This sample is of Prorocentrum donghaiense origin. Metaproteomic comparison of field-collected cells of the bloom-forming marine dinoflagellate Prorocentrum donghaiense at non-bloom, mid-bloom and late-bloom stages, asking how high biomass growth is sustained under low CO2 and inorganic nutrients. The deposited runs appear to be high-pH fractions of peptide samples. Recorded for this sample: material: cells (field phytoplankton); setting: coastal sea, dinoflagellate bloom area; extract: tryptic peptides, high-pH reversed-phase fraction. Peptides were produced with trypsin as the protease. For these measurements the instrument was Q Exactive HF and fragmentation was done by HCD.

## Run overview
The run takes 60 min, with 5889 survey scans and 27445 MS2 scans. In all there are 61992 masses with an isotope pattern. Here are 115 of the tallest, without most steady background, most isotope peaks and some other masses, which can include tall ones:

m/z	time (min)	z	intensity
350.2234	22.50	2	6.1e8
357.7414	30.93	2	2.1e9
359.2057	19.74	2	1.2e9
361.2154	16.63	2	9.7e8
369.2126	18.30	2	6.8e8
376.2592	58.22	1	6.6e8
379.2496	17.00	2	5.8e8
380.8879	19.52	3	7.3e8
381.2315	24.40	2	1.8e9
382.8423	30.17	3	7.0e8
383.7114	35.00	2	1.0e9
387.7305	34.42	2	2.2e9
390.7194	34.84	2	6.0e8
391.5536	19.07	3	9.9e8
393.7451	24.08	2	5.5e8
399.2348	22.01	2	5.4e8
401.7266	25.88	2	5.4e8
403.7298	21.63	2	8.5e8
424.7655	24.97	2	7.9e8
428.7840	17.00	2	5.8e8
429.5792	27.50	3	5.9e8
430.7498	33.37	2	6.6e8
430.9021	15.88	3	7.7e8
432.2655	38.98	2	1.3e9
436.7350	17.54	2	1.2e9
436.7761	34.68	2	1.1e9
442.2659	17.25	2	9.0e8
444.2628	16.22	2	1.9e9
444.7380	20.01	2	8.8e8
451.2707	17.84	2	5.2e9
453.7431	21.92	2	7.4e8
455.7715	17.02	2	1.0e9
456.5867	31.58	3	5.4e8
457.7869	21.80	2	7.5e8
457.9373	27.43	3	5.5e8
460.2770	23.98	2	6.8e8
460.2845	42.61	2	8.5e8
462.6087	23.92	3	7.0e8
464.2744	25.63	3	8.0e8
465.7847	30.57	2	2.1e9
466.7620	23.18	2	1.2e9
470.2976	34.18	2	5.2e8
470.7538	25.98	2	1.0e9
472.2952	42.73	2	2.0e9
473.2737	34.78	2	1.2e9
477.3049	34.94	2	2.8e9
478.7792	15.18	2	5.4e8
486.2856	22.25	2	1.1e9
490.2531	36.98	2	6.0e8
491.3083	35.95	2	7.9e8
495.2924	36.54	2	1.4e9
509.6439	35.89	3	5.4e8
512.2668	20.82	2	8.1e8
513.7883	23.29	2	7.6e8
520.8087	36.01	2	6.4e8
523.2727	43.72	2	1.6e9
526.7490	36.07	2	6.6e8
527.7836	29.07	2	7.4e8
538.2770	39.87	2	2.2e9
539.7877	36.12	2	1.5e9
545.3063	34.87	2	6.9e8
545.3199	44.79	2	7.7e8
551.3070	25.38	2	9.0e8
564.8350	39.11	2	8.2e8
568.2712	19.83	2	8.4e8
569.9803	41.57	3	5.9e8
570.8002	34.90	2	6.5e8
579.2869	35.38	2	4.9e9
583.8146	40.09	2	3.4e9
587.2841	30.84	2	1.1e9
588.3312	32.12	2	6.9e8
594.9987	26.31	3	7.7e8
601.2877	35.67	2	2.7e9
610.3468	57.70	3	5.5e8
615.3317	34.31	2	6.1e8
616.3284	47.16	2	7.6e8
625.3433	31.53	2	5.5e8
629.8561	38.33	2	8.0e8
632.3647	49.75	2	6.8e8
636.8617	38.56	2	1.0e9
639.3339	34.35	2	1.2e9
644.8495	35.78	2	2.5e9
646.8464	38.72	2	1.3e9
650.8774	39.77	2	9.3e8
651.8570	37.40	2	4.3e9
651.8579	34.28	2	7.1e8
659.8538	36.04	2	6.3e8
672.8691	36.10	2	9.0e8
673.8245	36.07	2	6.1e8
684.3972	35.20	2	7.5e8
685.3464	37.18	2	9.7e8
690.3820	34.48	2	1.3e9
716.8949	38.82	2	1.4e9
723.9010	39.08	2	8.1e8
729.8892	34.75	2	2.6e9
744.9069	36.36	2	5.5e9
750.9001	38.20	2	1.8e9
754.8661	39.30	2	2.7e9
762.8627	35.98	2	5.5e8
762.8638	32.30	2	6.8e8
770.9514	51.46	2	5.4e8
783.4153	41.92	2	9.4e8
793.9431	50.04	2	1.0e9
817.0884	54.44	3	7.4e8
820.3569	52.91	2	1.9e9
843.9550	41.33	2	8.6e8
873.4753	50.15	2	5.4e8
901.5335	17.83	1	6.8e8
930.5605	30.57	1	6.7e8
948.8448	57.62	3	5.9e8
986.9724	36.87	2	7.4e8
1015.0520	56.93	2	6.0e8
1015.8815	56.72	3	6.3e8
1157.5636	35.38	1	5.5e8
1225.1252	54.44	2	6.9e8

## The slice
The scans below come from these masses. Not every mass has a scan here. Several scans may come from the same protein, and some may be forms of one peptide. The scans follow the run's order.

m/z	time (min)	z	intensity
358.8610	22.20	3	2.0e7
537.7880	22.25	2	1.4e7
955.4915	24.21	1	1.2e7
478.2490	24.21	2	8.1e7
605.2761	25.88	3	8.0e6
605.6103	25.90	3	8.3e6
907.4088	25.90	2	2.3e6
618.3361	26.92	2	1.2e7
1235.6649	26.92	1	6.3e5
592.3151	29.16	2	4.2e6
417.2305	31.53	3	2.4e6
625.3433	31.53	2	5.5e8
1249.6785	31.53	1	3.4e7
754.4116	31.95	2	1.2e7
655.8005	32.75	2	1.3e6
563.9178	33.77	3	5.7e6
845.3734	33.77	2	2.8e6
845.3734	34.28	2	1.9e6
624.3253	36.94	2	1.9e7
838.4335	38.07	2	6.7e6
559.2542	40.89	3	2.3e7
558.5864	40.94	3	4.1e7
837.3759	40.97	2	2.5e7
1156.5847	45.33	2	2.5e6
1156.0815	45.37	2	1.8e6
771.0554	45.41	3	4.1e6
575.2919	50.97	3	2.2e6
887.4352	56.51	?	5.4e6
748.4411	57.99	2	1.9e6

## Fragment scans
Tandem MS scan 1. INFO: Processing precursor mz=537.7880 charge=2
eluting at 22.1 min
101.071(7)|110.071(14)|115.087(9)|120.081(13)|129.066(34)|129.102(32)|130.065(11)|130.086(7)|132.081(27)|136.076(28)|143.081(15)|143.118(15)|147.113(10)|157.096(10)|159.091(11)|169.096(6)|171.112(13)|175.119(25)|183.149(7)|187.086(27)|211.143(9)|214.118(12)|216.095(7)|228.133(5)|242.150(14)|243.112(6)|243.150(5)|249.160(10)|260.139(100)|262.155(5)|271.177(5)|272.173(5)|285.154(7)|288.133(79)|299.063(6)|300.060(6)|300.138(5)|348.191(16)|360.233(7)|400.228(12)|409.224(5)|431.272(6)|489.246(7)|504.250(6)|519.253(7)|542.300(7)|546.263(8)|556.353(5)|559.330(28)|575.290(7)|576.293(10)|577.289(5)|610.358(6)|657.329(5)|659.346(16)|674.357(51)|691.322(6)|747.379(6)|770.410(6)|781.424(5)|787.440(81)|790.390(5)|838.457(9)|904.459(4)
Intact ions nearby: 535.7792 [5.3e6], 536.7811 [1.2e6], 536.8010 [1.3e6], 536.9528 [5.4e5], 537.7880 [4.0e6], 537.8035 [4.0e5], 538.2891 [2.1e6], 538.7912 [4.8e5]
Interpreted peaks: 147.113 y(1) | 360.233 y(3) | 431.272 y(4) | 559.330 y(5) | 674.357 y(6) | 787.440 y(7) | 288.133 b(2) | 129.102 y(1)-H2O | 130.086 y(1)-NH3 | 542.300 y(5)-NH3 | 657.329 y(6)-NH3 | 770.410 y(7)-NH3 | 260.139 a(2) | 129.066 int AG | 101.071 immonium Q | 159.091 immonium W
ID: TWLDQAGRK - 0.99
Source protein: 60S ribosomal protein L13 (PCOR1329_LOCUS23270, A0ABN9RSD9, Prorocentrum cordatum)

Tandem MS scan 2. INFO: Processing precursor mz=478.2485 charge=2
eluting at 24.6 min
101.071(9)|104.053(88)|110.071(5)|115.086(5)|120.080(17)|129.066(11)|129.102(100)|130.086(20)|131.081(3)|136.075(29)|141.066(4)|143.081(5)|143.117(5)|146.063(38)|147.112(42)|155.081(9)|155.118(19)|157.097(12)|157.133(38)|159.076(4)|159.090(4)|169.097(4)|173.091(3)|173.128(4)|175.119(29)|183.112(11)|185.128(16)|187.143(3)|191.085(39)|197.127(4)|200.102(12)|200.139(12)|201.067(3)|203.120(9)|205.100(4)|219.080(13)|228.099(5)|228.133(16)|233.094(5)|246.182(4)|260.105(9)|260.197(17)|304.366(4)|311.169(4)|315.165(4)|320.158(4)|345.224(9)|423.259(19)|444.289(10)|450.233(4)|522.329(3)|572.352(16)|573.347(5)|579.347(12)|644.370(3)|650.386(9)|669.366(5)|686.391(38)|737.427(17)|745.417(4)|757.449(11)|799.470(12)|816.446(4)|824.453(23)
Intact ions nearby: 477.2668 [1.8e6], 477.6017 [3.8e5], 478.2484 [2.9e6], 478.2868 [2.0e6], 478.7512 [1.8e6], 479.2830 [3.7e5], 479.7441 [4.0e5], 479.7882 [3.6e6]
Interpreted peaks: 147.112 y(1) | 260.197 y(2) | 423.259 y(3) | 522.329 y(4) | 579.347 y(5) | 650.386 y(6) | 824.453 y(8) | 219.080 b(2) | 129.102 y(1)-H2O | 130.086 y(1)-NH3 | 201.067 b(2)-H2O | 191.085 a(2) | 228.133 int AGV | 315.165 int SAGV | 320.158 int GVY | 104.053 immonium M | 136.075 immonium Y
ID: MSSAGVYLK - 0.99
Source protein: 3-beta hydroxysteroid dehydrogenase/isomerase domain-containing protein (PCOR1329_LOCUS2370, A0ABN9PMH0, Prorocentrum cordatum)

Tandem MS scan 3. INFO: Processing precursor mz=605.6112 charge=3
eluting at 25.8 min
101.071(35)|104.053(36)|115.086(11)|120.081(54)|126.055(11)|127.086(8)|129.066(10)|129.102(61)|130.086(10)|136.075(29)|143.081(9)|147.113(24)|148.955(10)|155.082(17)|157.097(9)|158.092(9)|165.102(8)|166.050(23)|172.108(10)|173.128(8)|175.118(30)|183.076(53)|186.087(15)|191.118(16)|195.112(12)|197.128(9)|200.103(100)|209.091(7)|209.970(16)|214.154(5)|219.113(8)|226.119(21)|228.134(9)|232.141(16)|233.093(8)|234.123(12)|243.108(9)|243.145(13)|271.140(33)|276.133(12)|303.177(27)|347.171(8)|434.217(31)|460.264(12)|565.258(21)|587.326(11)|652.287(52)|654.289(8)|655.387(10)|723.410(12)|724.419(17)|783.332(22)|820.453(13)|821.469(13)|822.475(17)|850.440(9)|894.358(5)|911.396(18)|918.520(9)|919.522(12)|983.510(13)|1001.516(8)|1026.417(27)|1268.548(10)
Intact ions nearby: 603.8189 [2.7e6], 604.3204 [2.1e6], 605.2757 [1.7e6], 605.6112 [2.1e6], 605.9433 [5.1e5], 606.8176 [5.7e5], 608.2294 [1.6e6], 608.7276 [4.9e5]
Interpreted peaks: 175.118 y(1) | 232.141 y(2) | 303.177 y(3) | 434.217 y(4) | 565.258 y(5) | 652.287 y(6) | 783.332 y(7) | 911.396 y(8) | 1026.417 y(9) | 1268.548 y(11) | 200.103 b(2) | 271.140 b(3) | 158.092 y(1)-NH3 | 894.358 y(8)-NH3 | 183.076 b(2)-NH3 | 172.108 a(2) | 243.145 a(3) | 129.066 int AG | 191.118 int AF-CO | 219.113 int AF | 243.108 int QN | 276.133 int FQ | 347.171 int QAF | 101.071 immonium Q | 104.053 immonium M | 120.081 immonium F
ID: AQAFQNKDQMSMMAGR with an M+1 precursor - 0.99
Source protein: Histidine kinase/HSP90-like ATPase domain-containing protein (PCOR1329_LOCUS69504, A0ABN9WQ13, Prorocentrum cordatum)

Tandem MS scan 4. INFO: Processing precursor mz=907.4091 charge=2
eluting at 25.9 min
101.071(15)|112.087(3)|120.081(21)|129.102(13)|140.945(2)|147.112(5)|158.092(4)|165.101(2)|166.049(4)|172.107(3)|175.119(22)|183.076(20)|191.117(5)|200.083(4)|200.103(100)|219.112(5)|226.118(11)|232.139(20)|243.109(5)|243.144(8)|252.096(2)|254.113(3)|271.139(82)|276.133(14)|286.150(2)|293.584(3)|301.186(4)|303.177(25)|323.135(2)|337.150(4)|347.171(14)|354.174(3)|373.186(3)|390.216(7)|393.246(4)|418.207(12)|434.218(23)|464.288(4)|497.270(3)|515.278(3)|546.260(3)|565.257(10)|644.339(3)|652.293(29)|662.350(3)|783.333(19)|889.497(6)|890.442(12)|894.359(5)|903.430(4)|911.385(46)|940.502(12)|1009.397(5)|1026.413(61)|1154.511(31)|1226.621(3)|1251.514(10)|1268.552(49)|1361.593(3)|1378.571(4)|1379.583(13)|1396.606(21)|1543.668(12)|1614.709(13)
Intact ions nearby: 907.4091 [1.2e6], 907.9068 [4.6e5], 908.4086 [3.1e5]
Interpreted peaks: 175.119 y(1) | 232.139 y(2) | 303.177 y(3) | 434.218 y(4) | 565.257 y(5) | 652.293 y(6) | 783.333 y(7) | 911.385 y(8) | 1026.413 y(9) | 1154.511 y(10) | 1268.552 y(11) | 1396.606 y(12) | 1543.668 y(13) | 1614.709 y(14) | 200.103 b(2) | 271.139 b(3) | 418.207 b(4) | 546.260 b(5) | 903.430 b(8) | 158.092 y(1)-NH3 | 286.150 y(3)-NH3 | 894.359 y(8)-NH3 | 1009.397 y(9)-NH3 | 1251.514 y(11)-NH3 | 1379.583 y(12)-NH3 | 183.076 b(2)-NH3 | 254.113 b(3)-NH3 | 172.107 a(2) | 243.144 a(3) | 191.117 int AF-CO | 219.112 int AF | 243.109 int QN | 276.133 int FQ | 347.171 int QAF | 101.071 immonium Q | 112.087 immonium R-NH3 | 120.081 immonium F
ID: AQAFQNKDQMSMMAGR - 0.99
Source protein: Histidine kinase/HSP90-like ATPase domain-containing protein (PCOR1329_LOCUS69504, A0ABN9WQ13, Prorocentrum cordatum)

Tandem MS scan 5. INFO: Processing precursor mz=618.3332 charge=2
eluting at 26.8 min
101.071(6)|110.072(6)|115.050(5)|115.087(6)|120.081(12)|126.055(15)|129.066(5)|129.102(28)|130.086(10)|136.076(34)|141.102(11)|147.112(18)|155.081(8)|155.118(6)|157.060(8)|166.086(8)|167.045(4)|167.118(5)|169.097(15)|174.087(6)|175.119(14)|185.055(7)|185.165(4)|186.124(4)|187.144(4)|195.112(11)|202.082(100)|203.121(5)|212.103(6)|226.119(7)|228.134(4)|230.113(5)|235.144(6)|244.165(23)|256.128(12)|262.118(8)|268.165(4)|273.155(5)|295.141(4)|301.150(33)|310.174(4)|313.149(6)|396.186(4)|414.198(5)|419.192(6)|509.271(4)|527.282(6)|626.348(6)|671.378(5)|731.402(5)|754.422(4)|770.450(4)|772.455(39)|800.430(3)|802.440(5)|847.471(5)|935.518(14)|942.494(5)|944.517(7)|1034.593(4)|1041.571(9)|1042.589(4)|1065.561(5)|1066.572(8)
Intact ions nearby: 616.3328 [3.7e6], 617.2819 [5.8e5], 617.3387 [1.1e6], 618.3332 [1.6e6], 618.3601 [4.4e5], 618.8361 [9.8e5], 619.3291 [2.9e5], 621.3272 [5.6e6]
Interpreted peaks: 147.112 y(1) | 772.455 y(7) | 935.518 y(8) | 1034.593 y(9) | 202.082 b(2) | 301.150 b(3) | 129.102 y(1)-H2O | 130.086 y(1)-NH3 | 185.055 b(2)-NH3 | 174.087 a(2) | 273.155 a(3) | 212.103 int PN | 295.141 int PNT-H2O | 313.149 int PNT | 414.198 int PNTT | 527.282 int PNTTL | 626.348 int PNTTLV | 136.076 immonium Y
ID: SNVYPNTTLVK - 0.90
Source protein: a variant or close relative of 60S ribosomal protein L35a (PCOR1329_LOCUS50396, A0ABN9UPH6, Prorocentrum cordatum)

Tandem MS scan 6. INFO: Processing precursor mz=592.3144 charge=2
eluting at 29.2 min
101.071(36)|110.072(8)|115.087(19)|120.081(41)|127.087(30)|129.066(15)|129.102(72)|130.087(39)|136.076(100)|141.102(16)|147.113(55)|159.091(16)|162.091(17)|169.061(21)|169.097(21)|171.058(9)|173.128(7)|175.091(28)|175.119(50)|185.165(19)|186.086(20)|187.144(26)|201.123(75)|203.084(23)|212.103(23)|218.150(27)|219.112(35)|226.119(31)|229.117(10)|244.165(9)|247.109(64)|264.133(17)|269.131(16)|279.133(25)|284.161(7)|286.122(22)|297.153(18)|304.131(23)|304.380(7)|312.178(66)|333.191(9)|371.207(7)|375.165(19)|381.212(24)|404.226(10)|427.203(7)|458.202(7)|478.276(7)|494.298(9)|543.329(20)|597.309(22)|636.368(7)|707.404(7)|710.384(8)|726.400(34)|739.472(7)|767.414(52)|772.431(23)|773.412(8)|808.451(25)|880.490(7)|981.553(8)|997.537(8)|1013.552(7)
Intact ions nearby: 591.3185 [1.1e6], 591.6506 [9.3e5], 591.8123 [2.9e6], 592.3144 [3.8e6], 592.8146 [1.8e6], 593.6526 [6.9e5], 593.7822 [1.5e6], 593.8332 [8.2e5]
Interpreted peaks: 175.119 y(1) | 312.178 y(2) | 427.203 y(3) | 597.309 y(5) | 710.384 y(6) | 767.414 y(7) | 880.490 y(8) | 981.553 y(9) | 203.084 b(2) | 304.131 b(3) | 286.122 b(3)-H2O | 175.091 a(2) | 110.072 immonium H
ID: AMTIGIAVDHR - 0.99
Source protein: 60S ribosomal protein L13 (PCOR1329_LOCUS23270, A0ABN9RSD9, Prorocentrum cordatum)

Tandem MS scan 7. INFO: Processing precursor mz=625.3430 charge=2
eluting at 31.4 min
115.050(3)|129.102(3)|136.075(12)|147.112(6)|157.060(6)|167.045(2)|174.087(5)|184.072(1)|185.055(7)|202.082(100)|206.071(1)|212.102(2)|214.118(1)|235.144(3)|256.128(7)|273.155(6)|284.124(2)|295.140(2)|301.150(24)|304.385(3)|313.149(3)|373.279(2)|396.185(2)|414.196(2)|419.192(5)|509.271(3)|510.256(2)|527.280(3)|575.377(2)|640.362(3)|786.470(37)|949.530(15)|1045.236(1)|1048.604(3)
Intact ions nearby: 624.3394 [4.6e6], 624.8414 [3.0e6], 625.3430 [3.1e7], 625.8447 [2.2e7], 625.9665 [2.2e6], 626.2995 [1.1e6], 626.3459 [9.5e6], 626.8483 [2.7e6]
Interpreted peaks: 147.112 y(1) | 373.279 y(3) | 575.377 y(5) | 786.470 y(7) | 949.530 y(8) | 1048.604 y(9) | 202.082 b(2) | 301.150 b(3) | 129.102 y(1)-H2O | 184.072 b(2)-H2O | 185.055 b(2)-NH3 | 284.124 b(3)-NH3 | 174.087 a(2) | 273.155 a(3) | 212.102 int PN | 214.118 int NV | 295.140 int PNT-H2O | 313.149 int PNT | 414.196 int PNTT | 527.280 int PNTTL | 640.362 int PNTTLL | 136.075 immonium Y
ID: SNVYPNTTLLK - 0.99
Source protein: 60S ribosomal protein L35a (PCOR1329_LOCUS50396, A0ABN9UPH6, Prorocentrum cordatum)

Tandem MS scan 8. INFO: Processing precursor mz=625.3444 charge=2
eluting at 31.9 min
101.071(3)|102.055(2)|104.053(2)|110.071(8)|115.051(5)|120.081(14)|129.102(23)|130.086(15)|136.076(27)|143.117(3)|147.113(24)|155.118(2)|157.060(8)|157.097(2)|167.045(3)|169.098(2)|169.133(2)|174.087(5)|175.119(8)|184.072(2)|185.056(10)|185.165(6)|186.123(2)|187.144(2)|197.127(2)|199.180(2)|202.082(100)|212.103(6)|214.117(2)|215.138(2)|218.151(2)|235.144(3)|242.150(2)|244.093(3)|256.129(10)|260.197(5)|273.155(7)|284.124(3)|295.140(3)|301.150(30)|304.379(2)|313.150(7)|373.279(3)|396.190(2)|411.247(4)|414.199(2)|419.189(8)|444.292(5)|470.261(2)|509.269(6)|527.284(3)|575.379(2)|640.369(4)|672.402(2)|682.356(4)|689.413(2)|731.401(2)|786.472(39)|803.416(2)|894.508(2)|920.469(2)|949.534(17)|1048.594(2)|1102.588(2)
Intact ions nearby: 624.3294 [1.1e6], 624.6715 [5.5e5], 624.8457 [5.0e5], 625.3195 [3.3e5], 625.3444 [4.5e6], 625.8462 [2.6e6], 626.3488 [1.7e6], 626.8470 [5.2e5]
Same precursor as scan 7. The peaks in common include that scan's b(2), b(3), y(1), y(3), y(5), y(7), y(8) and y(9).
Interpreted peaks: 147.113 y(1) | 260.197 y(2) | 373.279 y(3) | 575.379 y(5) | 689.413 y(6) | 786.472 y(7) | 949.534 y(8) | 1048.594 y(9) | 202.082 b(2) | 301.150 b(3) | 129.102 y(1)-H2O | 130.086 y(1)-NH3 | 672.402 y(6)-NH3 | 184.072 b(2)-H2O | 185.056 b(2)-NH3 | 284.124 b(3)-NH3 | 174.087 a(2) | 273.155 a(3) | 186.123 int NV-CO | 187.144 int TL-CO | 197.127 int TL-H2O | 212.103 int PN | 214.117 int NV | 215.138 int TL | 295.140 int PNT-H2O | 313.150 int PNT | 414.199 int PNTT | 527.284 int PNTTL | 640.369 int PNTTLL | 136.076 immonium Y
ID: SNVYPNTTLLK - 0.99
Source protein: 60S ribosomal protein L35a (PCOR1329_LOCUS50396, A0ABN9UPH6, Prorocentrum cordatum)

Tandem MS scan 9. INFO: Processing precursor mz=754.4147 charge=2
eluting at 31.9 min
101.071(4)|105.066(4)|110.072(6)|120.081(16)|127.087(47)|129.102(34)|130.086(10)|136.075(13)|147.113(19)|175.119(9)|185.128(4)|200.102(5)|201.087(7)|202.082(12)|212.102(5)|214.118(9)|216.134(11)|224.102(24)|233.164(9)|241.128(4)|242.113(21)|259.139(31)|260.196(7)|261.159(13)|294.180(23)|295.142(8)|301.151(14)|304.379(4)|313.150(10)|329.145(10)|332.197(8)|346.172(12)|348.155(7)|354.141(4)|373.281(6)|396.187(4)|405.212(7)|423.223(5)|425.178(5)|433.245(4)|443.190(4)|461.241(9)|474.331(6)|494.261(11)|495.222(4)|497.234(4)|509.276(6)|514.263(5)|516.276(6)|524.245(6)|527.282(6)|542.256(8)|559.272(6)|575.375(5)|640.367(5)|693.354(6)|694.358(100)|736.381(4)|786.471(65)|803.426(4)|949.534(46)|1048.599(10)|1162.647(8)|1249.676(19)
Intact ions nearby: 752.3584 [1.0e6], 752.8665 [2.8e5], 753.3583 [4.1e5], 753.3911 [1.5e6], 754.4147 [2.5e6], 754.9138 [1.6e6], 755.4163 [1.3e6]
Relative to scan 8, the neutral mass is about 258.14 Da heavier. Recurring here: scan 8's y(1), y(2), y(3), y(5), y(7), y(8) and y(9).
Interpreted peaks: 147.113 y(1) | 260.196 y(2) | 373.281 y(3) | 474.331 y(4) | 575.375 y(5) | 786.471 y(7) | 949.534 y(8) | 1048.599 y(9) | 1162.647 y(10) | 1249.676 y(11) | 259.139 b(2) | 346.172 b(3) | 129.102 y(1)-H2O | 130.086 y(1)-NH3 | 241.128 b(2)-H2O | 242.113 b(2)-NH3 | 329.145 b(3)-NH3 | 443.190 b(4)-NH3 | 542.256 b(5)-NH3 | 559.272 b(10)-H2O++ | 295.142 int PNT-H2O | 301.151 int SNV | 313.150 int PNT | 527.282 int PNTTL | 640.367 int PNTTLL | 136.075 immonium Y
ID: SK(+43.01)SNVYPNTTLLK - 0.75; else (+43.01)-SKSNVYPNTTLLK - 0.15
Too few site-determining ions to place the modification firmly.
Source protein: 60S ribosomal protein L35a (PCOR1329_LOCUS50396, A0ABN9UPH6, Prorocentrum cordatum)

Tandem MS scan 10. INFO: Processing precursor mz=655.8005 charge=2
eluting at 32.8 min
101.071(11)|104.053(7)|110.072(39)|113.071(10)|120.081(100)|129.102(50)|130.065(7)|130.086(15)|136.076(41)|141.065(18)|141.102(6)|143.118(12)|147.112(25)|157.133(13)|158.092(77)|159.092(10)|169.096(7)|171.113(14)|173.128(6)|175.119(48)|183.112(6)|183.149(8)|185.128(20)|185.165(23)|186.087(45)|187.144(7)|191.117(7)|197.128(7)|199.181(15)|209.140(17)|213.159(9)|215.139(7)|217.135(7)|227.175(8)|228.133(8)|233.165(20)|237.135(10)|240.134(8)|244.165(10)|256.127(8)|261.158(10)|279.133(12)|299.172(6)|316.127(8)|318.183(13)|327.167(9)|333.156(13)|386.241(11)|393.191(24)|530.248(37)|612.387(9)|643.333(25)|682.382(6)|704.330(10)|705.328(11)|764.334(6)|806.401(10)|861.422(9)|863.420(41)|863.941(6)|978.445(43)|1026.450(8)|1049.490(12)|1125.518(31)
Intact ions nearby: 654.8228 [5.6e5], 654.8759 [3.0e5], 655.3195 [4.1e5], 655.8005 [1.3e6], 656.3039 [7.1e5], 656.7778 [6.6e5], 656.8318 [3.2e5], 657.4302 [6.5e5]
Interpreted peaks: 175.119 y(1) | 393.191 y(3) | 530.248 y(4) | 643.333 y(5) | 806.401 y(6) | 863.420 y(7) | 978.445 y(8) | 1125.518 y(9) | 186.087 b(2) | 333.156 b(3) | 316.127 b(3)-NH3 | 158.092 a(2) | 104.053 immonium M | 110.072 immonium H | 120.081 immonium F | 136.076 immonium Y
ID: NAFDGYIHSMR - 0.99
Source protein: Uncharacterized protein (PCOR1329_LOCUS55976, A0ABN9V9W4, Prorocentrum cordatum)

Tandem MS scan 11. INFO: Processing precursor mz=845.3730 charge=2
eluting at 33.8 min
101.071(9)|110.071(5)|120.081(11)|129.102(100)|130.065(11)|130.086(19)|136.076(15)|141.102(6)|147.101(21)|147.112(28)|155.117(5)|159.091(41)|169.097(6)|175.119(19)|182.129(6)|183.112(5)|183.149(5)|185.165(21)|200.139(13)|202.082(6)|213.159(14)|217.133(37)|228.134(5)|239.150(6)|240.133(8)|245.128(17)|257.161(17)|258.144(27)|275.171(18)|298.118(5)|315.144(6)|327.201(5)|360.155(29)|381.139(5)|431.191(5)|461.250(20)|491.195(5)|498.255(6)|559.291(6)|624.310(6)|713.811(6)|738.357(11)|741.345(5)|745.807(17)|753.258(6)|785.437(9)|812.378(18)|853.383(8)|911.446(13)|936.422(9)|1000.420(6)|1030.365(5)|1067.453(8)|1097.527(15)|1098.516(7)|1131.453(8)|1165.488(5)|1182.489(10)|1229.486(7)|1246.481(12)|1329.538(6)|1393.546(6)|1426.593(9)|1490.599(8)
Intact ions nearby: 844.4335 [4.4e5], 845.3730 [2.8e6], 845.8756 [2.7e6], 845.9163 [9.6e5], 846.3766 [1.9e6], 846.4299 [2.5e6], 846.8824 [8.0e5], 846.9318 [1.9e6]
Interpreted peaks: 147.112 y(1) | 275.171 y(2) | 461.250 y(3) | 624.310 y(4) | 738.357 y(5) | 853.383 y(6) | 1000.420 y(7) | 1131.453 y(8) | 1246.481 y(9) | 1393.546 y(10) | 1490.599 y(11) | 745.807 y(11)++ | 200.139 b(2) | 559.291 b(5) | 1229.486 b(10) | 129.102 y(1)-H2O | 130.086 y(1)-NH3 | 257.161 y(2)-H2O | 258.144 y(2)-NH3 | 936.422 y(7)-CH4SO | 1067.453 y(8)-CH4SO | 1182.489 y(9)-CH4SO | 713.811 y(11)-CH4SO++ | 182.129 b(2)-H2O | 183.112 b(2)-NH3 | 1165.488 b(10)-CH4SO | 360.155 int PFD | 431.191 int APFD | 491.195 int PFDM | 753.258 int PFDMM(+15.99)D | 101.071 immonium Q | 120.081 immonium F | 136.076 immonium Y | 159.091 immonium W
ID: KAPFDMM(+15.99)DNYWQK - 0.90; else KAPFDM(+15.99)MDNYWQK - 0.10
Too few site-determining ions to place the modification firmly.
Source protein: Histidine kinase/HSP90-like ATPase domain-containing protein (PCOR1329_LOCUS69504, A0ABN9WQ13, Prorocentrum cordatum)

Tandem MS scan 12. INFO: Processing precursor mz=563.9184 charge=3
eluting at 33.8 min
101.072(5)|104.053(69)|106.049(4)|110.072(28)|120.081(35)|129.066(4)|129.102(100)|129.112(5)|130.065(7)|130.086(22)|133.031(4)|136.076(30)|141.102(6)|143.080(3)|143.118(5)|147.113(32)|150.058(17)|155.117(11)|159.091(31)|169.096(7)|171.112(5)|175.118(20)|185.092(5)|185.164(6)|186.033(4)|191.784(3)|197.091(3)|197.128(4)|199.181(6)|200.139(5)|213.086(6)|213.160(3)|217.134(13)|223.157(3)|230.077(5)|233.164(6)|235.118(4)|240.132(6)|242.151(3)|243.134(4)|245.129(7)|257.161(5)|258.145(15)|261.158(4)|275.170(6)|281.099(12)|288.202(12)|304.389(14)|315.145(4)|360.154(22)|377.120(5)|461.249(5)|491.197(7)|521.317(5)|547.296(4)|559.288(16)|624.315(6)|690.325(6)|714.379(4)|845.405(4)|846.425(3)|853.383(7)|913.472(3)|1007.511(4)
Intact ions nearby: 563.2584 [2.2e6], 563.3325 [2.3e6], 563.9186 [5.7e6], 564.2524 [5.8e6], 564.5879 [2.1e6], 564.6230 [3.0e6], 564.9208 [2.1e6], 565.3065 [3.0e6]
Same neutral mass as scan 11, in a different charge state and at about the same time. Shared peaks include that scan's b(2), b(5), y(1), y(2), y(3), y(4) and y(6).
Interpreted peaks: 147.113 y(1) | 275.170 y(2) | 461.249 y(3) | 624.315 y(4) | 853.383 y(6) | 200.139 b(2) | 559.288 b(5) | 690.325 b(6) | 129.102 y(1)-H2O | 130.086 y(1)-NH3 | 257.161 y(2)-H2O | 258.145 y(2)-NH3 | 360.154 int PFD | 491.197 int PFDM | 101.072 immonium Q | 104.053 immonium M | 120.081 immonium F | 136.076 immonium Y | 159.091 immonium W
ID: KAPFDMM(+15.99)DNYWQK - 0.95
Source protein: Histidine kinase/HSP90-like ATPase domain-containing protein (PCOR1329_LOCUS69504, A0ABN9WQ13, Prorocentrum cordatum)

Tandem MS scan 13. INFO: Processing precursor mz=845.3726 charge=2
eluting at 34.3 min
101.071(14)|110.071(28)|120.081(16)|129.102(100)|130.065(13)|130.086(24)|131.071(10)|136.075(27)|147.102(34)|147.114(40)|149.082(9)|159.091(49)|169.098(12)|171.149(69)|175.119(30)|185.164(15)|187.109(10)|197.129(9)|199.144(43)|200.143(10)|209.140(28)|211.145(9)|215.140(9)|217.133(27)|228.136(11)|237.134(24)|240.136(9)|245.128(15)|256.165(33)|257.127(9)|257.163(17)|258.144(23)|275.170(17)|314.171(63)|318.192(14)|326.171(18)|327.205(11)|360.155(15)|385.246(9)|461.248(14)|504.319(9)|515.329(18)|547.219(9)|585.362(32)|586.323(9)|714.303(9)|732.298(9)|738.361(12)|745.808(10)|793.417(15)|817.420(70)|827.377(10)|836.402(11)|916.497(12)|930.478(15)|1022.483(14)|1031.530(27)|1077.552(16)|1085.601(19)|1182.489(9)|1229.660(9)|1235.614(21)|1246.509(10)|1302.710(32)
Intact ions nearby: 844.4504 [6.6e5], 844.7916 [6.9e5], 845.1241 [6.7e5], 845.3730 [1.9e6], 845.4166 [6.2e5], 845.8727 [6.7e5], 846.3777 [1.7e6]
Interpreted peaks: 147.114 y(1) | 275.170 y(2) | 461.248 y(3) | 738.361 y(5) | 1246.509 y(9) | 745.808 y(11)++ | 200.143 b(2) | 129.102 y(1)-H2O | 130.086 y(1)-NH3 | 257.163 y(2)-H2O | 258.144 y(2)-NH3 | 1182.489 y(9)-CH4SO | 101.071 immonium Q | 120.081 immonium F | 136.075 immonium Y | 159.091 immonium W
ID: KAPFDMM(+15.99)DNYWQK - 0.50; else KAPFDM(+15.99)MDNYWQK - 0.50
Too few site-determining ions to place the modification firmly.
Source protein: Histidine kinase/HSP90-like ATPase domain-containing protein (PCOR1329_LOCUS69504, A0ABN9WQ13, Prorocentrum cordatum)

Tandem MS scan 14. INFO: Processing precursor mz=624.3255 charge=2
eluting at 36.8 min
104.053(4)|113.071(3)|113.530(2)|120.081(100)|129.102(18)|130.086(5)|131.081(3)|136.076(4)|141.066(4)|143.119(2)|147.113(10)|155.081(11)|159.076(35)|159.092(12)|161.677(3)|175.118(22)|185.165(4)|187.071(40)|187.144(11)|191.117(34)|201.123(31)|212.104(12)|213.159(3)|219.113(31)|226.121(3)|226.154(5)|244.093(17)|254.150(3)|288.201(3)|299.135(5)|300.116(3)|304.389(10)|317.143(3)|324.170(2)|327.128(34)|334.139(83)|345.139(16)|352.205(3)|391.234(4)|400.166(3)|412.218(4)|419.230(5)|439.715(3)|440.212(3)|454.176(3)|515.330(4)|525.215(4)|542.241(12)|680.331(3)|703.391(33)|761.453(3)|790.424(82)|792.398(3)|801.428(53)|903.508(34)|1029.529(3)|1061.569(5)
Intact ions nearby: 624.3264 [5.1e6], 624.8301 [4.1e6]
Interpreted peaks: 175.118 y(1) | 288.201 y(2) | 515.330 y(4) | 703.391 y(6) | 790.424 y(7) | 903.508 y(8) | 1061.569 y(10) | 187.071 b(2) | 244.093 b(3) | 345.139 b(4) | 327.128 b(4)-H2O | 440.212 b(5)-H2O | 159.076 a(2) | 317.143 a(4) | 104.053 immonium M
ID: DAGTISGMNILR - 0.99
Source protein: Uncharacterized protein (PCOR1329_LOCUS55976, A0ABN9V9W4, Prorocentrum cordatum)

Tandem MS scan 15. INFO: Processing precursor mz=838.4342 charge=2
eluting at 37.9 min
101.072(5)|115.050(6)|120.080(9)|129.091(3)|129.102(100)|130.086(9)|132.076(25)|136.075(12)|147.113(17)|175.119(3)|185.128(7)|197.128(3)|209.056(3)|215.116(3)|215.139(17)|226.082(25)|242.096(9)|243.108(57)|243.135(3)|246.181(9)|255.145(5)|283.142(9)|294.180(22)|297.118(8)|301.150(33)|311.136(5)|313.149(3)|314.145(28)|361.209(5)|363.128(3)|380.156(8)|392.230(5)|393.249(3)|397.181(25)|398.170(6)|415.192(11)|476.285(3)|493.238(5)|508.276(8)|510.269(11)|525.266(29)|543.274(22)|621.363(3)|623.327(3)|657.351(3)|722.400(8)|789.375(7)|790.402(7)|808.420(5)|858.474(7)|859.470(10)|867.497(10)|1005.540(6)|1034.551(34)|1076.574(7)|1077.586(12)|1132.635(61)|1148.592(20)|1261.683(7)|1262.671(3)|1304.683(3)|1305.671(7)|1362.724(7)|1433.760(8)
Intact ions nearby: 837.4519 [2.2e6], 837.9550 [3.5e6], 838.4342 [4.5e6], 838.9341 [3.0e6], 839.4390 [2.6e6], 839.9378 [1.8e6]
Interpreted peaks: 147.113 y(1) | 246.181 y(2) | 361.209 y(3) | 508.276 y(4) | 621.363 y(5) | 722.400 y(6) | 1034.551 y(9) | 1148.592 y(10) | 1261.683 y(11) | 1362.724 y(12) | 1433.760 y(13) | 243.108 b(2) | 314.145 b(3) | 415.192 b(4) | 129.102 y(1)-H2O | 130.086 y(1)-NH3 | 226.082 b(2)-NH3 | 297.118 b(3)-NH3 | 397.181 b(4)-H2O | 398.170 b(4)-NH3 | 510.269 b(5)-H2O | 215.116 a(2) | 283.142 int QAT-H2O | 301.150 int QAT | 313.149 int PSQ | 101.072 immonium Q | 120.080 immonium F
ID: NQATINPSQTLFDVK - 0.99
Source protein: Uncharacterized protein (PCOR1329_LOCUS55976, A0ABN9V9W4, Prorocentrum cordatum)

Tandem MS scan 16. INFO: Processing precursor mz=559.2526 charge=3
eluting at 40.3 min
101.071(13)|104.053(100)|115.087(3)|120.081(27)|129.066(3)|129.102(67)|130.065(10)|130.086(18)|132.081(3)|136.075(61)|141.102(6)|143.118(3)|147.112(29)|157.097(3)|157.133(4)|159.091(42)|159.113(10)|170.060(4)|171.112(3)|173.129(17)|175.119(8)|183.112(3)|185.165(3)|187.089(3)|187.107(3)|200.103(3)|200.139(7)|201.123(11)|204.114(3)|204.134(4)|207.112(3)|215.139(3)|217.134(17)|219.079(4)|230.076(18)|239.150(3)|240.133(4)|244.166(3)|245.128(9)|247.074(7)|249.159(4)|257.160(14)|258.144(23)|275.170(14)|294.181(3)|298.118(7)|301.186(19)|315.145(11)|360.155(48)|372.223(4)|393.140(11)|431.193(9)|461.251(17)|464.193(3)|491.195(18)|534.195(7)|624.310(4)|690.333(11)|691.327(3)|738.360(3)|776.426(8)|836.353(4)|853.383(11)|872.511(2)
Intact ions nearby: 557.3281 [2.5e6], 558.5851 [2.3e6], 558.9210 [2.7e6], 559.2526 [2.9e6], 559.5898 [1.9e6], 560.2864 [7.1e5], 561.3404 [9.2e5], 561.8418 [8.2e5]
Interpreted peaks: 147.112 y(1) | 275.170 y(2) | 461.251 y(3) | 624.310 y(4) | 738.360 y(5) | 853.383 y(6) | 200.139 b(2) | 690.333 b(6) | 129.102 y(1)-H2O | 130.086 y(1)-NH3 | 257.160 y(2)-H2O | 258.144 y(2)-NH3 | 836.353 y(6)-NH3 | 183.112 b(2)-NH3 | 217.134 int PF-CO | 219.079 int DM-CO | 230.076 int DN | 245.128 int PF | 247.074 int DM | 315.145 int WQ | 360.155 int PFD | 393.140 int DNY | 431.193 int APFD | 464.193 int NYW | 491.195 int PFDM | 101.071 immonium Q | 104.053 immonium M | 120.081 immonium F | 136.075 immonium Y | 159.091 immonium W
ID: KAPFDMMDNYWQK with an M+2 precursor - 0.99
Source protein: Histidine kinase/HSP90-like ATPase domain-containing protein (PCOR1329_LOCUS69504, A0ABN9WQ13, Prorocentrum cordatum)

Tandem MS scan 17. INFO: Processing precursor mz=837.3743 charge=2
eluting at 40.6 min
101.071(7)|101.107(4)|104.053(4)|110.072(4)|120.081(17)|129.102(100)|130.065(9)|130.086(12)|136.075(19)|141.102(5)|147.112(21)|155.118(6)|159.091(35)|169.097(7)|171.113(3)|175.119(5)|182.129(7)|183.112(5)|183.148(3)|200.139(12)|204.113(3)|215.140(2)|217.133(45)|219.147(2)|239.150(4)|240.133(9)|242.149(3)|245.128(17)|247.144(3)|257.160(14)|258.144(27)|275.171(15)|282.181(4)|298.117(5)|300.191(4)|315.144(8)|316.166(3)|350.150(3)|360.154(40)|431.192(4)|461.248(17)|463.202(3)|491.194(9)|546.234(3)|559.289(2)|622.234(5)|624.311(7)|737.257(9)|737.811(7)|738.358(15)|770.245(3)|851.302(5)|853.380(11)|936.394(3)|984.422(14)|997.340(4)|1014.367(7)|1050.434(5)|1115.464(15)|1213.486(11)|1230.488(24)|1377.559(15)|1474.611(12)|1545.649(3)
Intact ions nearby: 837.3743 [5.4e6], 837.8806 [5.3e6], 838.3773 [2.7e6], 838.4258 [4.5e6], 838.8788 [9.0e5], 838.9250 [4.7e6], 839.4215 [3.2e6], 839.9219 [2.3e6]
Against scan 11, the neutral mass is about 16.00 Da lighter. Recurring here: that scan's b(2), b(5), y(1), y(2), y(3), y(4), y(5) and y(6). Moved by the same mass: scan 11's y(7) to 984.422, y(8) to 1115.464, y(9) to 1230.488, y(10) to 1377.559, y(11) to 1474.611.
Interpreted peaks: 147.112 y(1) | 275.171 y(2) | 461.248 y(3) | 624.311 y(4) | 738.358 y(5) | 853.380 y(6) | 984.422 y(7) | 1115.464 y(8) | 1230.488 y(9) | 1377.559 y(10) | 1474.611 y(11) | 737.811 y(11)++ | 1545.649 y(12) | 200.139 b(2) | 559.289 b(5) | 936.394 b(8) | 1050.434 b(9) | 129.102 y(1)-H2O | 130.086 y(1)-NH3 | 257.160 y(2)-H2O | 258.144 y(2)-NH3 | 182.129 b(2)-H2O | 183.112 b(2)-NH3 | 101.107 a(1) | 141.102 int AP-CO | 169.097 int AP | 217.133 int PF-CO | 245.128 int PF | 315.144 int WQ | 316.166 int APF | 350.150 int YW | 360.154 int PFD | 431.192 int APFD | 491.194 int PFDM | 622.234 int PFDMM | 737.257 int PFDMMD | 101.071 immonium Q | 104.053 immonium M | 120.081 immonium F | 136.075 immonium Y | 159.091 immonium W
ID: KAPFDMMDNYWQK - 0.99
Source protein: Histidine kinase/HSP90-like ATPase domain-containing protein (PCOR1329_LOCUS69504, A0ABN9WQ13, Prorocentrum cordatum)

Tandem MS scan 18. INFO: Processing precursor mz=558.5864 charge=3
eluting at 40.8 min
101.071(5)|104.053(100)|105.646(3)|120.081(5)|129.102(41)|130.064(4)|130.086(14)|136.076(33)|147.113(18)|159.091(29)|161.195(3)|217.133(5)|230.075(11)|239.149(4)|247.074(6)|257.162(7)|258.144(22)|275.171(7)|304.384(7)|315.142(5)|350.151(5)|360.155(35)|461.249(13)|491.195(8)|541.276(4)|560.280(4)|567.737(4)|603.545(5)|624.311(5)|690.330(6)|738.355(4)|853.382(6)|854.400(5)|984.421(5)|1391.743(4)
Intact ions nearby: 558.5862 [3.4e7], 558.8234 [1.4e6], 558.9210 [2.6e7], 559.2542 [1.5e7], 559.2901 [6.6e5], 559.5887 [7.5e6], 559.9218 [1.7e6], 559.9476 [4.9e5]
The same neutral mass as scan 17, in a different charge state and at about the same time. The peaks in common include scan 17's y(1), y(2), y(3), y(4), y(5), y(6) and y(7).
Interpreted peaks: 147.113 y(1) | 275.171 y(2) | 461.249 y(3) | 624.311 y(4) | 738.355 y(5) | 853.382 y(6) | 984.421 y(7) | 690.330 b(6) | 129.102 y(1)-H2O | 130.086 y(1)-NH3 | 257.162 y(2)-H2O | 258.144 y(2)-NH3 | 541.276 b(5)-H2O | 230.075 int DN | 247.074 int DM | 315.142 int WQ | 350.151 int YW | 360.155 int PFD | 491.195 int PFDM | 101.071 immonium Q | 104.053 immonium M | 120.081 immonium F | 136.076 immonium Y | 159.091 immonium W
ID: KAPFDMMDNYWQK - 0.99
Source protein: Histidine kinase/HSP90-like ATPase domain-containing protein (PCOR1329_LOCUS69504, A0ABN9WQ13, Prorocentrum cordatum)

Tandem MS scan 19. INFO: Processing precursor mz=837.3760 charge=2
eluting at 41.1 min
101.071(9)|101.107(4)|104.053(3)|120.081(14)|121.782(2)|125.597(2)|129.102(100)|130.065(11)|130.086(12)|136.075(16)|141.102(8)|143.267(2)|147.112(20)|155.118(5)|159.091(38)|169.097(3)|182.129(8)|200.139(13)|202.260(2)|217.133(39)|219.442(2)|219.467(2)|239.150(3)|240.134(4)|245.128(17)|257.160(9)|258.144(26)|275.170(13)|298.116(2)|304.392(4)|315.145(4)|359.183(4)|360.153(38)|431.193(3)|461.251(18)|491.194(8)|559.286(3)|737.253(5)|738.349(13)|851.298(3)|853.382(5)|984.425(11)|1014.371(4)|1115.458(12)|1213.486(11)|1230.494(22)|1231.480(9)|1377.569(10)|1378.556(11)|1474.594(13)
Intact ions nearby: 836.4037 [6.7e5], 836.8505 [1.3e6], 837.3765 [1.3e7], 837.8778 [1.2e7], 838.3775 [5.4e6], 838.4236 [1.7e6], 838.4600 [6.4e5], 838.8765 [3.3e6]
Same neutral mass as scan 18, at another charge and at about the same time. Recurring here: scan 18's y(1), y(2), y(3), y(5), y(6) and y(7).
Interpreted peaks: 147.112 y(1) | 275.170 y(2) | 461.251 y(3) | 738.349 y(5) | 853.382 y(6) | 984.425 y(7) | 1115.458 y(8) | 1230.494 y(9) | 1377.569 y(10) | 1474.594 y(11) | 200.139 b(2) | 559.286 b(5) | 1213.486 b(10) | 129.102 y(1)-H2O | 130.086 y(1)-NH3 | 257.160 y(2)-H2O | 258.144 y(2)-NH3 | 182.129 b(2)-H2O | 101.107 a(1) | 141.102 int AP-CO | 169.097 int AP | 217.133 int PF-CO | 245.128 int PF | 315.145 int WQ | 360.153 int PFD | 431.193 int APFD | 491.194 int PFDM | 101.071 immonium Q | 104.053 immonium M | 120.081 immonium F | 136.075 immonium Y | 159.091 immonium W
ID: KAPFDMMDNYWQK - 0.99
Source protein: Histidine kinase/HSP90-like ATPase domain-containing protein (PCOR1329_LOCUS69504, A0ABN9WQ13, Prorocentrum cordatum)

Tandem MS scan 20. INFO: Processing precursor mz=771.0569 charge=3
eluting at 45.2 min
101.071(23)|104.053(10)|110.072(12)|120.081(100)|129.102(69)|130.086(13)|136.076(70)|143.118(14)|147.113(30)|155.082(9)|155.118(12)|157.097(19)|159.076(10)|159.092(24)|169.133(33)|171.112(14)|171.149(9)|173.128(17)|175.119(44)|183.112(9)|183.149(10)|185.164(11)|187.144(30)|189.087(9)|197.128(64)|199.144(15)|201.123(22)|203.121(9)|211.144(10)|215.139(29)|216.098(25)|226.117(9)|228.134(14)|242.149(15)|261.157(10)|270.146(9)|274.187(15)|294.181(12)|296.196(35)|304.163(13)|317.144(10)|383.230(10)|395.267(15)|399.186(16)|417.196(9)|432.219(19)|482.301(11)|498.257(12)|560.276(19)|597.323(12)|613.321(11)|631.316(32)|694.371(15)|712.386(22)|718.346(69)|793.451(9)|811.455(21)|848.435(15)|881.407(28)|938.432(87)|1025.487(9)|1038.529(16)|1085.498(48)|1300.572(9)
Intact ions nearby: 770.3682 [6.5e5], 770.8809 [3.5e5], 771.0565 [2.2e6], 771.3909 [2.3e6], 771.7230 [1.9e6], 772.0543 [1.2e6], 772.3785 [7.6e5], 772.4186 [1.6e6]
Interpreted peaks: 175.119 y(1) | 304.163 y(2) | 432.219 y(3) | 560.276 y(4) | 631.316 y(5) | 718.346 y(6) | 881.407 y(7) | 938.432 y(8) | 1085.498 y(9) | 215.139 b(2) | 417.196 b(4) | 613.321 b(6) | 712.386 b(7) | 811.455 b(8) | 197.128 b(2)-H2O | 399.186 b(4)-H2O | 694.371 b(7)-H2O | 793.451 b(8)-H2O | 187.144 a(2) | 159.076 int SA | 171.149 int VV-CO | 173.128 int VT-CO | 183.112 int VT-H2O | 189.087 int TS | 199.144 int VV | 201.123 int VT | 216.098 int SQ | 296.196 int PVV | 317.144 int TSQ | 383.230 int SPVV | 395.267 int PVVV | 101.071 immonium Q | 120.081 immonium F | 136.076 immonium Y
ID: LTDSPVVVVTSQFGYSAQQER - 0.99
Source protein: Histidine kinase/HSP90-like ATPase domain-containing protein (PCOR1329_LOCUS69504, A0ABN9WQ13, Prorocentrum cordatum)

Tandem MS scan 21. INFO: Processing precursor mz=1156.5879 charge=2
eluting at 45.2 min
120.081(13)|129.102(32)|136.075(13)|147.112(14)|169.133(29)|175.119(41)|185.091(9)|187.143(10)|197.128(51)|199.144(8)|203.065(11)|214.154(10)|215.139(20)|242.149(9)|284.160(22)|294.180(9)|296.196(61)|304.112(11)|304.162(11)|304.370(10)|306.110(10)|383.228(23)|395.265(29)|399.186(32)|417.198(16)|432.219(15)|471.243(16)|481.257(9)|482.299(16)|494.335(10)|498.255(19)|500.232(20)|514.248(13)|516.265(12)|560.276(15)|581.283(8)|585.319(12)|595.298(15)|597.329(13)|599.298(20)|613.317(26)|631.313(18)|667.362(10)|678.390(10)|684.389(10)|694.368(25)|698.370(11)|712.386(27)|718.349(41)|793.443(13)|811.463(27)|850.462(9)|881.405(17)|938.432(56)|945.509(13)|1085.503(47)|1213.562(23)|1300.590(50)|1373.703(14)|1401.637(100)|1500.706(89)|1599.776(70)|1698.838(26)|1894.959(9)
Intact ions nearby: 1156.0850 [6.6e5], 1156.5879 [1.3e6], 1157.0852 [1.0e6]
Interpreted peaks: 175.119 y(1) | 304.162 y(2) | 432.219 y(3) | 560.276 y(4) | 631.313 y(5) | 718.349 y(6) | 881.405 y(7) | 938.432 y(8) | 1085.503 y(9) | 1213.562 y(10) | 1300.590 y(11) | 1401.637 y(12) | 1500.706 y(13) | 1599.776 y(14) | 1698.838 y(15) | 1894.959 y(17) | 215.139 b(2) | 417.198 b(4) | 514.248 b(5) | 613.317 b(6) | 712.386 b(7) | 811.463 b(8) | 197.128 b(2)-H2O | 399.186 b(4)-H2O | 595.298 b(6)-H2O | 694.368 b(7)-H2O | 793.443 b(8)-H2O | 187.143 a(2) | 684.389 a(7) | 185.091 int SP | 199.144 int VV | 203.065 int DS | 284.160 int SPV | 296.196 int PVV | 304.112 int TDS | 383.228 int SPVV | 395.265 int PVVV | 494.335 int PVVVV | 120.081 immonium F | 136.075 immonium Y
ID: LTDSPVVVVTSQFGYSAQQER with an M+1 precursor - 0.98
Source protein: Histidine kinase/HSP90-like ATPase domain-containing protein (PCOR1329_LOCUS69504, A0ABN9WQ13, Prorocentrum cordatum)

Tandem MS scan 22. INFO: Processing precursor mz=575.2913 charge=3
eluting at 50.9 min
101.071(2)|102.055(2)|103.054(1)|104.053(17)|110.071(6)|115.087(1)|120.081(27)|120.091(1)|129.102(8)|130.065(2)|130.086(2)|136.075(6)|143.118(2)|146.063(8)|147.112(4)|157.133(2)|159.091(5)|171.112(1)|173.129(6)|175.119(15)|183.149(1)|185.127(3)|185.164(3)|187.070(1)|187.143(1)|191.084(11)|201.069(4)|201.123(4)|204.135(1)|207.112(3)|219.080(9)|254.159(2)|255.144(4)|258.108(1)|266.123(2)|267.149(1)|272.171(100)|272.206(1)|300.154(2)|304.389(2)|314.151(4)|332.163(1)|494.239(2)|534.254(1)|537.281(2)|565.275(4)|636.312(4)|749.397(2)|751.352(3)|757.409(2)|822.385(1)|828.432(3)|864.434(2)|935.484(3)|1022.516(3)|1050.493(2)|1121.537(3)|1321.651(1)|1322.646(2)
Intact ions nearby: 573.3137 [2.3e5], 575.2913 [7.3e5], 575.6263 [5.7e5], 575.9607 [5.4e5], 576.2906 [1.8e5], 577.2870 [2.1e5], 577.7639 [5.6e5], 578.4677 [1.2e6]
Interpreted peaks: 175.119 y(1) | 272.171 y(2) | 828.432 y(7) | 1022.516 y(9) | 1321.651 y(12) | 219.080 b(2) | 332.163 b(3) | 254.159 y(2)-H2O | 255.144 y(2)-NH3 | 201.069 b(2)-H2O | 314.151 b(3)-H2O | 191.084 a(2) | 143.118 int LG-CO | 157.133 int IA-CO | 171.112 int LG | 173.129 int SI-CO | 185.127 int IA | 187.070 int AD | 201.123 int SI | 258.108 int ADA | 266.123 int GHA | 300.154 int IAD | 104.053 immonium M | 110.071 immonium H | 159.091 immonium W
ID: MSIADALGHAWLADPR - 0.99
Source protein: Protein kinase domain-containing protein (PCOR1329_LOCUS30173, A0ABN9SJR1, Prorocentrum cordatum)

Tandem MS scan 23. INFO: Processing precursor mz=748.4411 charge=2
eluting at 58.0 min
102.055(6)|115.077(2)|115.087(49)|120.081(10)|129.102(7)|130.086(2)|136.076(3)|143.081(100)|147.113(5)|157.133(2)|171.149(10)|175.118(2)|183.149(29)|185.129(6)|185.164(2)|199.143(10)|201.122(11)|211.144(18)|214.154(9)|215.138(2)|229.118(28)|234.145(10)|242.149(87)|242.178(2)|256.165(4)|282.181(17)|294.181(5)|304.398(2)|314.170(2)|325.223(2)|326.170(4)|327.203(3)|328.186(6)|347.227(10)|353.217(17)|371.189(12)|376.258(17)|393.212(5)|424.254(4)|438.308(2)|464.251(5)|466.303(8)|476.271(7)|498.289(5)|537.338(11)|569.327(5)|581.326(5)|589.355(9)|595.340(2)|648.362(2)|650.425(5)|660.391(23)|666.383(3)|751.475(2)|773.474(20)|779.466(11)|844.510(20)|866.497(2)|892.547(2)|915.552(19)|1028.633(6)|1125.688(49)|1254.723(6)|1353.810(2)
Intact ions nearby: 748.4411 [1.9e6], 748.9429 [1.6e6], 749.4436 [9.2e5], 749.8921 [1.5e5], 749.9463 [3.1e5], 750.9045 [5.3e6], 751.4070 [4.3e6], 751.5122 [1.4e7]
Interpreted peaks: 147.113 y(1) | 234.145 y(2) | 347.227 y(3) | 476.271 y(4) | 589.355 y(5) | 660.391 y(6) | 773.474 y(7) | 844.510 y(8) | 915.552 y(9) | 1028.633 y(10) | 1125.688 y(11) | 1254.723 y(12) | 1353.810 y(13) | 143.081 b(1) | 242.149 b(2) | 371.189 b(3) | 581.326 b(5) | 129.102 y(1)-H2O | 130.086 y(1)-NH3 | 115.087 a(1) | 214.154 a(2) | 157.133 int LA-CO | 183.149 int PL-CO | 185.129 int LA | 201.122 int LS | 211.144 int PL | 229.118 int VE | 256.165 int LAA | 282.181 int PLA | 314.170 int ALE | 326.170 int VEP | 327.203 int AAIA | 353.217 int PLAA | 466.303 int PLAAI | 537.338 int PLAAIA | 102.055 immonium E
ID: (+43.01)-VVEPLAAIALELSK - 0.90
Source protein: Uncharacterized protein (PCOR1329_LOCUS40344, A0ABN9TLZ2, Prorocentrum cordatum)

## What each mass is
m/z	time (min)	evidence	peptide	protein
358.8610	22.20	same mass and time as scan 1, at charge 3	TWLDQAGRK	60S ribosomal protein L13 (A0ABN9RSD9)
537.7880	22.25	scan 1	TWLDQAGRK	60S ribosomal protein L13 (A0ABN9RSD9)
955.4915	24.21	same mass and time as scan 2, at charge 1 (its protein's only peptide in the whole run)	MSSAGVYLK	3-beta hydroxysteroid dehydrogenase/isomerase domain-containing protein (A0ABN9PMH0) (rests on one peptide)
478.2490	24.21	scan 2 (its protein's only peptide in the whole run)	MSSAGVYLK	3-beta hydroxysteroid dehydrogenase/isomerase domain-containing protein (A0ABN9PMH0) (rests on one peptide)
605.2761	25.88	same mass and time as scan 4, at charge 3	AQAFQNKDQMSMMAGR	Histidine kinase/HSP90-like ATPase domain-containing protein (A0ABN9WQ13)
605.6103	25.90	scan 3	AQAFQNKDQMSMMAGR with an M+1 precursor	Histidine kinase/HSP90-like ATPase domain-containing protein (A0ABN9WQ13)
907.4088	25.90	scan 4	AQAFQNKDQMSMMAGR	Histidine kinase/HSP90-like ATPase domain-containing protein (A0ABN9WQ13)
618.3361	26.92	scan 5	SNVYPNTTLVK	a variant or close relative of 60S ribosomal protein L35a (A0ABN9UPH6)
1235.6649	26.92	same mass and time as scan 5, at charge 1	SNVYPNTTLVK	a variant or close relative of 60S ribosomal protein L35a (A0ABN9UPH6)
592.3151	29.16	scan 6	AMTIGIAVDHR	60S ribosomal protein L13 (A0ABN9RSD9)
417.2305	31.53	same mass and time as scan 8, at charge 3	SNVYPNTTLLK	60S ribosomal protein L35a (A0ABN9UPH6)
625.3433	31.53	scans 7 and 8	SNVYPNTTLLK	60S ribosomal protein L35a (A0ABN9UPH6)
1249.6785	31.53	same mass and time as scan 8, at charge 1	SNVYPNTTLLK	60S ribosomal protein L35a (A0ABN9UPH6)
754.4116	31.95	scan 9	SK(+43.01)SNVYPNTTLLK (site uncertain)	60S ribosomal protein L35a (A0ABN9UPH6)
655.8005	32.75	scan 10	NAFDGYIHSMR	Uncharacterized protein (A0ABN9V9W4)
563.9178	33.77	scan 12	KAPFDMM(+15.99)DNYWQK	Histidine kinase/HSP90-like ATPase domain-containing protein (A0ABN9WQ13)
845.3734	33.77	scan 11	KAPFDMM(+15.99)DNYWQK (site uncertain)	Histidine kinase/HSP90-like ATPase domain-containing protein (A0ABN9WQ13)
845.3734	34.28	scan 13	KAPFDMM(+15.99)DNYWQK (site uncertain)	Histidine kinase/HSP90-like ATPase domain-containing protein (A0ABN9WQ13)
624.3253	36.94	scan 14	DAGTISGMNILR	Uncharacterized protein (A0ABN9V9W4)
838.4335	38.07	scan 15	NQATINPSQTLFDVK	Uncharacterized protein (A0ABN9V9W4)
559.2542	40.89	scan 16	KAPFDMMDNYWQK with an M+2 precursor	Histidine kinase/HSP90-like ATPase domain-containing protein (A0ABN9WQ13)
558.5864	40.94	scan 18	KAPFDMMDNYWQK	Histidine kinase/HSP90-like ATPase domain-containing protein (A0ABN9WQ13)
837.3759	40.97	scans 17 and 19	KAPFDMMDNYWQK	Histidine kinase/HSP90-like ATPase domain-containing protein (A0ABN9WQ13)
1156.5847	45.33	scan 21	LTDSPVVVVTSQFGYSAQQER with an M+1 precursor	Histidine kinase/HSP90-like ATPase domain-containing protein (A0ABN9WQ13)
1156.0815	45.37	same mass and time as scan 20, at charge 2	LTDSPVVVVTSQFGYSAQQER	Histidine kinase/HSP90-like ATPase domain-containing protein (A0ABN9WQ13)
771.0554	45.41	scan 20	LTDSPVVVVTSQFGYSAQQER	Histidine kinase/HSP90-like ATPase domain-containing protein (A0ABN9WQ13)
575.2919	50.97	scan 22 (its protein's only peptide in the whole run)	MSIADALGHAWLADPR	Protein kinase domain-containing protein (A0ABN9SJR1) (rests on one peptide)
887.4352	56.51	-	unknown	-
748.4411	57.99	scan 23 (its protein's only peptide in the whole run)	(+43.01)-VVEPLAAIALELSK	Uncharacterized protein (A0ABN9TLZ2) (rests on one peptide)

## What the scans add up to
- Scans 1 and 6: 2 peptides of 60S ribosomal protein L13 (PCOR1329_LOCUS23270, A0ABN9RSD9, Prorocentrum cordatum). These scans cover residues 60-68 and 127-137 of its 244 residues.
- Scans 3, 4, 11, 12, 13, 16, 17, 18, 19, 20 and 21: 3 peptides of Histidine kinase/HSP90-like ATPase domain-containing protein (PCOR1329_LOCUS69504, A0ABN9WQ13, Prorocentrum cordatum). These scans cover residues 364-376, 656-676 and 680-695 of its 800 residues.
- Scans 5, 7, 8 and 9: 3 peptides of 60S ribosomal protein L35a (PCOR1329_LOCUS50396, A0ABN9UPH6, Prorocentrum cordatum) or of its close relatives.
- Scans 10, 14 and 15: 3 peptides of Uncharacterized protein (PCOR1329_LOCUS55976, A0ABN9V9W4, Prorocentrum cordatum). These scans cover residues 81-95, 184-195 and 559-569 of its 1576 residues.